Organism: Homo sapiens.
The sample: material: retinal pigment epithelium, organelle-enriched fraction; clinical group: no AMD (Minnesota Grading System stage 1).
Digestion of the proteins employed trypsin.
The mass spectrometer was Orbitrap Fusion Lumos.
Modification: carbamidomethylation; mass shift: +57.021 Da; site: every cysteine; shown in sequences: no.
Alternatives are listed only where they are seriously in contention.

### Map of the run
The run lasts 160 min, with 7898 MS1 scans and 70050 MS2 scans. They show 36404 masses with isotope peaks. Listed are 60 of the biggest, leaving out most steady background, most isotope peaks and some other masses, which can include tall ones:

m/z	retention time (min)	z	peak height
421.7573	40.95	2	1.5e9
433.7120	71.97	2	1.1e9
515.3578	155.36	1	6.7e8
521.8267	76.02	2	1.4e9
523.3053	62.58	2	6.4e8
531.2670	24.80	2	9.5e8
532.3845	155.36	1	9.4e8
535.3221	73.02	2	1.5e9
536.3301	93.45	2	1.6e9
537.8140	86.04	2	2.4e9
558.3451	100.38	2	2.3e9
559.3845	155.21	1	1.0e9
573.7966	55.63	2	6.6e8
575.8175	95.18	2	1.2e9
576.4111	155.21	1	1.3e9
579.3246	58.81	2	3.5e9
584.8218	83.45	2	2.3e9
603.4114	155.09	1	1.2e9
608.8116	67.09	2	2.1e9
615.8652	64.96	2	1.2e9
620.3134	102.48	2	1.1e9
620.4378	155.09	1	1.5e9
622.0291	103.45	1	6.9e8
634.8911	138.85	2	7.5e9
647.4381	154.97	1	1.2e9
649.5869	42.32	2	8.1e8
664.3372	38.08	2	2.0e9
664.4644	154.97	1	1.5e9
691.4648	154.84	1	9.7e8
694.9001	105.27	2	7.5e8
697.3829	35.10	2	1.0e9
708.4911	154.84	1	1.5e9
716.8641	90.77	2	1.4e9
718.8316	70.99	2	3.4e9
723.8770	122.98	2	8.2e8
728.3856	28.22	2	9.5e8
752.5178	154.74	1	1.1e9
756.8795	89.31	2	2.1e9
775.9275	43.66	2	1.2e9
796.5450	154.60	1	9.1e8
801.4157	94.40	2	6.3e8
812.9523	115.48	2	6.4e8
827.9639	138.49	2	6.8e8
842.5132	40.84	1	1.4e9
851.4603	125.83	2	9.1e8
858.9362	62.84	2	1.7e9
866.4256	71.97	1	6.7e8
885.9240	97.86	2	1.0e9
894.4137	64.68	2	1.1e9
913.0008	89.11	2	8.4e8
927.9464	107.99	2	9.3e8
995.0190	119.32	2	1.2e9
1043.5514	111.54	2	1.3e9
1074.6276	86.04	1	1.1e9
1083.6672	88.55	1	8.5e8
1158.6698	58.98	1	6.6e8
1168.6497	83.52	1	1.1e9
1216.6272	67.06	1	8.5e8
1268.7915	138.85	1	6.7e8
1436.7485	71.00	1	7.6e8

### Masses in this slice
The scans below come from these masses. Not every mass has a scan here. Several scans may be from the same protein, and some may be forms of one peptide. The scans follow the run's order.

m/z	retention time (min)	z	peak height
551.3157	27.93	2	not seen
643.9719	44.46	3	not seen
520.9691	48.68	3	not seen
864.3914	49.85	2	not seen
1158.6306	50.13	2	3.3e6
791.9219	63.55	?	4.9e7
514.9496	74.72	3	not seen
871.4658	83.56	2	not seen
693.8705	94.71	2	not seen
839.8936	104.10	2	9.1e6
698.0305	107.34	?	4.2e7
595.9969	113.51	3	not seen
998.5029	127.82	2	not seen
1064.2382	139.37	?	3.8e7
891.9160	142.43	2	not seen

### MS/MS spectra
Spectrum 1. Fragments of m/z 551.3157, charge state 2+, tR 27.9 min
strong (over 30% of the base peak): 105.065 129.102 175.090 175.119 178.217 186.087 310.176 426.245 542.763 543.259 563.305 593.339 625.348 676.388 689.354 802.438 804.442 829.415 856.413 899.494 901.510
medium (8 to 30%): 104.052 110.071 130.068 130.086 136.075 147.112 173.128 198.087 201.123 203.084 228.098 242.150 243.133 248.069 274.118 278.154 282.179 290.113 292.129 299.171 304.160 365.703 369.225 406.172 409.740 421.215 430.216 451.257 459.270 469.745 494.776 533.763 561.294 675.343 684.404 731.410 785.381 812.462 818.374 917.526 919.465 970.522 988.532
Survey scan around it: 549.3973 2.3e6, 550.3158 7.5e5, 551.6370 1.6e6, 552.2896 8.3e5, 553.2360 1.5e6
Sequence: ISVLQEEKR
Confidence in the match: confident, 98%
From: KN motif and ankyrin repeat domain-containing protein 1 (KANK1, Q14678) (or a close relative)
Marked peaks: 175.119 is y1 +R | 561.294 is y4 +EEK | 689.354 is y5 +Q | 802.438 is y6 +L | 901.510 is y7 +V | 451.257 is y7++ | 988.532 is y8 +S | 494.776 is y8++ | 201.123 is b2 +IS | 970.522 is y8-H2O | 282.179 is b3-H2O | 173.128 is a2

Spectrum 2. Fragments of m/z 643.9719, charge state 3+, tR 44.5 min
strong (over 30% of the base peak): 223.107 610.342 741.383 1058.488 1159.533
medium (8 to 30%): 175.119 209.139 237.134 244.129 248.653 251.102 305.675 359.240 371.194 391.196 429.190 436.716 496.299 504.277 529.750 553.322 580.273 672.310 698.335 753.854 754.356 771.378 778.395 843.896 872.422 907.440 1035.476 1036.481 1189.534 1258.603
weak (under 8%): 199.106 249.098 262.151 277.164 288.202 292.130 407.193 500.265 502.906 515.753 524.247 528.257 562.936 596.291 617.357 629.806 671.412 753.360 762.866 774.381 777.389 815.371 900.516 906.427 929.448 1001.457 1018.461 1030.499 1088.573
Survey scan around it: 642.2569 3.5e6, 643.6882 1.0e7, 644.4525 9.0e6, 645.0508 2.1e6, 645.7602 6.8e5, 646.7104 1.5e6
Sequence: SGVYQHVTGEMMGGHAIR
Confidence in the match: confident, 99%
From: Cathepsin B (CTSB, P07858)
Marked peaks: 175.119 is y1 +R | 288.202 is y2 +I | 359.240 is y3 +A | 496.299 is y4 +H | 248.653 is y4++ | 553.322 is y5 +G | 277.164 is y5++ | 610.342 is y6 +G | 305.675 is y6++ | 741.383 is y7 +M | 371.194 is y7++ | 1001.457 is y9 +EM | 1159.533 is y11 +TG | 580.273 is y11++ | 1258.603 is y12 +V | 629.806 is y12++ | 698.335 is y13++ +H | 843.896 is y15++ +YQ | 562.936 is y15+++ | 244.129 is b3 +SGV | 407.193 is b4 +Y | 672.310 is b6 +QH | 771.378 is b7 +V | 872.422 is b8 +T | 436.716 is b8++ | 929.448 is b9 +G | 1058.488 is b10 +E | 529.750 is b10++ | 1189.534 is b11 +M | 753.854 is y14-NH3++ | 754.356 is b7-NH3 | 1030.499 is a10 | 209.139 is int(HV-CO) | 237.134 is int(HV) | 292.130 is int(YQ) | 391.196 is int(VYQ) | 429.190 is int(YQH) | 528.257 is int(VYQH)

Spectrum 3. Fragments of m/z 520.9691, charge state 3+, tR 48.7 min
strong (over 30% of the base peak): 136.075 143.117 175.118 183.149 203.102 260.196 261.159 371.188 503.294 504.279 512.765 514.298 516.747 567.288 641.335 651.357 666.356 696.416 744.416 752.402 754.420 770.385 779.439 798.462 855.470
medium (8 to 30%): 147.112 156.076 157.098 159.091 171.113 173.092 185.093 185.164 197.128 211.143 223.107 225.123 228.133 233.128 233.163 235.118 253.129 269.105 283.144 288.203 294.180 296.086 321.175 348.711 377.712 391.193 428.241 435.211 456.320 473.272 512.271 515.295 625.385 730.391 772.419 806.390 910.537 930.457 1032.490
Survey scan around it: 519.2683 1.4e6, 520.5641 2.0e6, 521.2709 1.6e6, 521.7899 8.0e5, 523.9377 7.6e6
Sequence: RQLLNAITHPEIR
Confidence in the match: confident, 99%
From: Dephospho-CoA kinase domain-containing protein (DCAKD, Q8WVC6)
Marked peaks: 175.118 is y1 +R | 288.203 is y2 +I | 514.298 is y4 +PE | 651.357 is y5 +H | 752.402 is y6 +T | 625.385 is b5 | 696.416 is b6 +A | 348.711 is b6++ | 910.537 is b8 +IT | 515.295 is precursor-NH3+++
Probably co-isolated: YPIVGYTAR [z=2] - 473.272 is b4 | 567.288 is y5 | 666.356 is y6 | 779.439 is y7

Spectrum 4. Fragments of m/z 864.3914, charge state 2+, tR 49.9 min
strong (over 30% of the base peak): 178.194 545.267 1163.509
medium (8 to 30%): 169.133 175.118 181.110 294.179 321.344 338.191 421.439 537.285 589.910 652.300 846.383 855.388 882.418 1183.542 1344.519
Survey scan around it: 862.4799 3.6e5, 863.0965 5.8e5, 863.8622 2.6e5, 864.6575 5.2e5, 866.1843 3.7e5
Sequence: LGGEAHSMVWDPSGER
Confidence in the match: probable, 90%
From: Aladin (AAAS, Q9NRG9)
Marked peaks: 175.118 is y1 +R | 545.267 is y5 | 846.383 is y7 +WD | 1163.509 is y10 +SMV | 652.300 is b7 | 882.418 is b9 +MV | 1183.542 is b11 +WD | 855.388 is precursor-H2O++

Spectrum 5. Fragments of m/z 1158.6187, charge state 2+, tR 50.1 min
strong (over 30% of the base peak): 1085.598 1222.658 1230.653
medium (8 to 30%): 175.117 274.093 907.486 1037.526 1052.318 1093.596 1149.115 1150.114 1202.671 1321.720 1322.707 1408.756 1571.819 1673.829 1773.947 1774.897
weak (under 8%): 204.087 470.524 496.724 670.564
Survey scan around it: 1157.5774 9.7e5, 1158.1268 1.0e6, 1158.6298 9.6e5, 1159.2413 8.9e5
Sequence: none found
Several fragments fit a peptide of similar m/z: LKGSGVTTYSVHPGTVQSELVR [z=2] - 175.117 is y1 | 907.486 is b9 | 1085.598 is y10 | 1093.596 is b11 | 1222.658 is y11 | 1230.653 is b12 | 1321.720 is y12 | 1408.756 is y13 | 1571.819 is y14

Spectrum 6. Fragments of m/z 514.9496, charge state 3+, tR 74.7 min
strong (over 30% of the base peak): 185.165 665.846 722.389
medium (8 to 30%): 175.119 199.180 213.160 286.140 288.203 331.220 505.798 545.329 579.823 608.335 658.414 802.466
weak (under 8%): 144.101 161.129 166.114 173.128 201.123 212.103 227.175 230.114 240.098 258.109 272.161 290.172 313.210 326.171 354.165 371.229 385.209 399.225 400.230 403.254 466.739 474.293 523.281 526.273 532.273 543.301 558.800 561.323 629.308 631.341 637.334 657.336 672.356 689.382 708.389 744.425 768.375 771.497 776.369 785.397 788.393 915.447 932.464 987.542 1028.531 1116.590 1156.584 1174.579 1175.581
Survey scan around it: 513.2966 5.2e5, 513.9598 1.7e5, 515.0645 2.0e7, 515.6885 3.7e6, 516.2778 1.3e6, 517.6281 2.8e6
Sequence: VLGDLIFNQPDRR
Confidence in the match: confident, 99%
From: Dephospho-CoA kinase domain-containing protein (DCAKD, Q8WVC6)
Marked peaks: 175.119 is y1 +R | 331.220 is y2 +R | 166.114 is y2++ | 543.301 is y4 +PD | 785.397 is y6 +NQ | 932.464 is y7 +F | 466.739 is y7++ | 523.281 is y8++ +I | 579.823 is y9++ +L | 637.334 is y10++ +D | 665.846 is y11++ +G | 722.389 is y12++ +L | 213.160 is b2 +VL | 385.209 is b4 +GD | 313.210 is y2-H2O | 526.273 is y4-NH3 | 768.375 is y6-NH3 | 915.447 is y7-NH3 | 1028.531 is y8-NH3 | 657.336 is y11-NH3++ | 185.165 is a2 | 199.180 is int(LI-CO) | 227.175 is int(LI) | 286.140 is int(LGD) | 399.225 is int(LGDL)

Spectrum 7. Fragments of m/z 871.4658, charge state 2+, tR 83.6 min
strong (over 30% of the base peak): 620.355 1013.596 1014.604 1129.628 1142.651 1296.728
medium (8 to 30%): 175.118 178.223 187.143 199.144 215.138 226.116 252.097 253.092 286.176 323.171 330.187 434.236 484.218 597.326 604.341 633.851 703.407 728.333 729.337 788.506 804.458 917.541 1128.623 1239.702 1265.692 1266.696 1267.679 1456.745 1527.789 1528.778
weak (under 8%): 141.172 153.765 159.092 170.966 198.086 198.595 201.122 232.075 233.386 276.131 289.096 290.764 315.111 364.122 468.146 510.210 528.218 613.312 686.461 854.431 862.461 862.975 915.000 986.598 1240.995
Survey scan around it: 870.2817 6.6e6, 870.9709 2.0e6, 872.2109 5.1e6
Sequence: TIACGPPQLTVGLTASR
Confidence in the match: confident, 99%
From: KN motif and ankyrin repeat domain-containing protein 1 (KANK1, Q14678)
Marked peaks: 175.118 is y1 +R | 434.236 is y4 +TAS | 604.341 is y6 +GL | 703.407 is y7 +V | 804.458 is y8 +T | 917.541 is y9 +L | 1142.651 is y11 +PQ | 1239.702 is y12 +P | 620.355 is y12++ | 1296.728 is y13 +G | 1456.745 is y14 +C | 1527.789 is y15 +A | 215.138 is b2 +TI | 286.176 is b3 +A | 187.143 is a2 | 862.461 is precursor-H2O++ | 201.122 is int(TV) | 226.116 is int(PQ) | 232.075 is int(AC) | 289.096 is int(ACG) | 315.111 is int(CGP) | 323.171 is int(PPQ)

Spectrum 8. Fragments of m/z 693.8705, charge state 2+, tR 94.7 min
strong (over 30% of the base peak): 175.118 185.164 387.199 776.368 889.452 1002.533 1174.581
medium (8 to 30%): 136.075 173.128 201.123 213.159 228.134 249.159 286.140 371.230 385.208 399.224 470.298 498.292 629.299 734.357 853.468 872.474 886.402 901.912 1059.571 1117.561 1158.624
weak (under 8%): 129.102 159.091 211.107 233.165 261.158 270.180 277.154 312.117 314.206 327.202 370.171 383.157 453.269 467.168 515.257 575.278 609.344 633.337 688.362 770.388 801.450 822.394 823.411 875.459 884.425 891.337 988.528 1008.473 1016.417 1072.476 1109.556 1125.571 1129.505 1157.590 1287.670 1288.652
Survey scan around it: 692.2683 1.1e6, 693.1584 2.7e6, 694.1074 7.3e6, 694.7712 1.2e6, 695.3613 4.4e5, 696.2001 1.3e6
Against scan 6, this peptide measures about 156.10 Da lighter. The peaks in common include that scan's b2, b4 and y1. Moved by the same mass: scan 6's y4 to 387.199 (y3 here), y6 to 629.299 (y5 here), y7 to 776.368 (y6 here).
Sequence: VLGDLIFNQPDR
Confidence in the match: confident, 99%
From: Dephospho-CoA kinase domain-containing protein (DCAKD, Q8WVC6)
Marked peaks: 175.118 is y1 +R | 387.199 is y3 +PD | 515.257 is y4 +Q | 629.299 is y5 +N | 776.368 is y6 +F | 889.452 is y7 +I | 1002.533 is y8 +L | 1117.561 is y9 +D | 1174.581 is y10 +G | 1287.670 is y11 +L | 213.159 is b2 +VL | 270.180 is b3 +G | 385.208 is b4 +D | 498.292 is b5 +L | 370.171 is y3-NH3 | 185.164 is a2 | 470.298 is a5 | 233.165 is int(IF-CO) | 261.158 is int(IF) | 286.140 is int(LGD) | 399.224 is int(LGDL)

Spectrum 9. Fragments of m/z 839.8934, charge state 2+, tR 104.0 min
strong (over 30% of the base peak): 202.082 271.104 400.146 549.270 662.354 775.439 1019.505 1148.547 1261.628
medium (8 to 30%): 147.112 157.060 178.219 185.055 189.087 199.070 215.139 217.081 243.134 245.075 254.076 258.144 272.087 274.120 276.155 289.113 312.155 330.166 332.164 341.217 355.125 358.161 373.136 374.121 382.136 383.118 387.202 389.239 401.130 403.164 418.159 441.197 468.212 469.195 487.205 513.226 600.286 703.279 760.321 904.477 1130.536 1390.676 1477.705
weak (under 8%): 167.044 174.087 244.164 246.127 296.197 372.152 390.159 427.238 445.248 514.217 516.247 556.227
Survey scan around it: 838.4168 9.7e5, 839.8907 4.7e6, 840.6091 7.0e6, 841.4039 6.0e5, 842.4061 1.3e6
Sequence: SNSELEDEILCLEK
Confidence in the match: confident, 99%
From: Melanoma inhibitory activity protein 2 (MIA2, Q96PC5) (or a close relative)
Marked peaks: 147.112 is y1 +K | 276.155 is y2 +E | 389.239 is y3 +L | 549.270 is y4 +C | 662.354 is y5 +L | 775.439 is y6 +I | 904.477 is y7 +E | 1019.505 is y8 +D | 1148.547 is y9 +E | 1261.628 is y10 +L | 1390.676 is y11 +E | 1477.705 is y12 +S | 202.082 is b2 +SN | 289.113 is b3 +S | 418.159 is b4 +E | 258.144 is y2-H2O | 185.055 is b2-NH3 | 271.104 is b3-H2O | 272.087 is b3-NH3 | 400.146 is b4-H2O | 401.130 is b4-NH3 | 513.226 is b5-H2O | 514.217 is b5-NH3 | 174.087 is a2 | 390.159 is a4 | 189.087 is int(SE-CO) | 199.070 is int(SE-H2O) | 215.139 is int(EL-CO) | 217.081 is int(SE) | 243.134 is int(EL) | 245.075 is int(ED) | 246.127 is int(LC-CO) | 274.120 is int(LC) | 312.155 is int(SEL-H2O) | 330.166 is int(SEL) | 358.161 is int(LED) | 374.121 is int(EDE) | 387.202 is int(ILC) | 403.164 is int(CLE) | 487.205 is int(ELED) | 516.247 is int(EILC)

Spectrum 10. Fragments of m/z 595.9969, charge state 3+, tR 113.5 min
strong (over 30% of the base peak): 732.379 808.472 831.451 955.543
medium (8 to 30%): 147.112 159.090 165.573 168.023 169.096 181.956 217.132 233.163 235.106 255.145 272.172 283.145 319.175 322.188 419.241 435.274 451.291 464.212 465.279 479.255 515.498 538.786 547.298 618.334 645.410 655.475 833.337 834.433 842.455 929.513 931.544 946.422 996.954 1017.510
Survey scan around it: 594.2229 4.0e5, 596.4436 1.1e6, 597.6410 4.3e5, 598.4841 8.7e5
Sequence: IAHIPLYFVNAQFPR
Confidence in the match: confident, 99%
From: Aladin (AAAS, Q9NRG9)
Marked peaks: 272.172 is y2 +PR | 419.241 is y3 +F | 547.298 is y4 +Q | 618.334 is y5 +A | 732.379 is y6 +N | 831.451 is y7 +V | 322.188 is b3 +IAH | 435.274 is b4 +I | 645.410 is b6 +PL | 808.472 is b7 +Y | 955.543 is b8 +F | 255.145 is y2-NH3

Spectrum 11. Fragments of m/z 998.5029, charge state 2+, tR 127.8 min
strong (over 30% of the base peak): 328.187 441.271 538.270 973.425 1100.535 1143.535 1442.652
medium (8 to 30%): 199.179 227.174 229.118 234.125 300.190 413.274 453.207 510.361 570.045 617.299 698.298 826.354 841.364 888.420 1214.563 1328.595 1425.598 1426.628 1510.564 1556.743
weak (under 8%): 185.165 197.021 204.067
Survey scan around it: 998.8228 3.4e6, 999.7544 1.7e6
Sequence: LDVLINNAGIFQCPYMK
Confidence in the match: confident, 99%
From: Retinol dehydrogenase 14 (RDH14, Q9HBH5)
Marked peaks: 538.270 is y4 | 698.298 is y5 +C | 826.354 is y6 +Q | 973.425 is y7 +F | 1143.535 is y9 +GI | 1214.563 is y10 +A | 1328.595 is y11 +N | 1442.652 is y12 +N | 229.118 is b2 +LD | 328.187 is b3 +V | 441.271 is b4 +L | 300.190 is a3 | 413.274 is a4 | 199.179 is int(LI-CO) | 227.174 is int(LI)

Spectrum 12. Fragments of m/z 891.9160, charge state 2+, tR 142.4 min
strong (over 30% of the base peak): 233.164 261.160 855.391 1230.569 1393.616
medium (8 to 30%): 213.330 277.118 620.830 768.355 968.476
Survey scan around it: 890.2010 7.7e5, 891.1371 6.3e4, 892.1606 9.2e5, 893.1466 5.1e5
Sequence: IFEYDFLSVEDMFK
Confidence in the match: probable, 90%
From: Peroxisomal acyl-coenzyme A oxidase 3 (ACOX3, O15254)
Marked peaks: 768.355 is y6 | 855.391 is y7 +S | 968.476 is y8 +L | 1230.569 is y10 +DF | 1393.616 is y11 +Y | 261.160 is b2 +IF | 233.164 is a2 | 277.118 is int(FE)

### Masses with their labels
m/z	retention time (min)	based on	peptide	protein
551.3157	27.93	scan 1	ISVLQEEKR	KANK1 (or a close relative)
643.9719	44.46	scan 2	SGVYQHVTGEMMGGHAIR	CTSB
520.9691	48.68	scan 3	RQLLNAITHPEIR	DCAKD
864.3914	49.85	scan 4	LGGEAHSMVWDPSGER	AAAS
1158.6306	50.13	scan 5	not assigned	-
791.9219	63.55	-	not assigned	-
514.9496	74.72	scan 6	VLGDLIFNQPDRR	DCAKD
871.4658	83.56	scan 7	TIACGPPQLTVGLTASR	KANK1
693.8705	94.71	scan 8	VLGDLIFNQPDR	DCAKD
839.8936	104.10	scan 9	SNSELEDEILCLEK	MIA2 (or a close relative)
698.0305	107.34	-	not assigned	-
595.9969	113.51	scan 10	IAHIPLYFVNAQFPR	AAAS
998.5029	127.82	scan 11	LDVLINNAGIFQCPYMK	RDH14
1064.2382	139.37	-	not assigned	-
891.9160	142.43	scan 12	IFEYDFLSVEDMFK	ACOX3

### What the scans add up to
- Scans 1 and 7: 2 peptides of KN motif and ankyrin repeat domain-containing protein 1 (KANK1, Q14678). These scans cover residues 291-299 and 778-794 of its 1352 residues. 1 of the peptides could also come from a close relative.
- Scans 3, 6 and 8: 3 peptides of Dephospho-CoA kinase domain-containing protein (DCAKD, Q8WVC6). These scans cover residues 68-92 of its 231 residues.
- Scans 4 and 10: 2 peptides of Aladin (AAAS, Q9NRG9). These scans cover residues 395-410 and 479-493 of its 546 residues.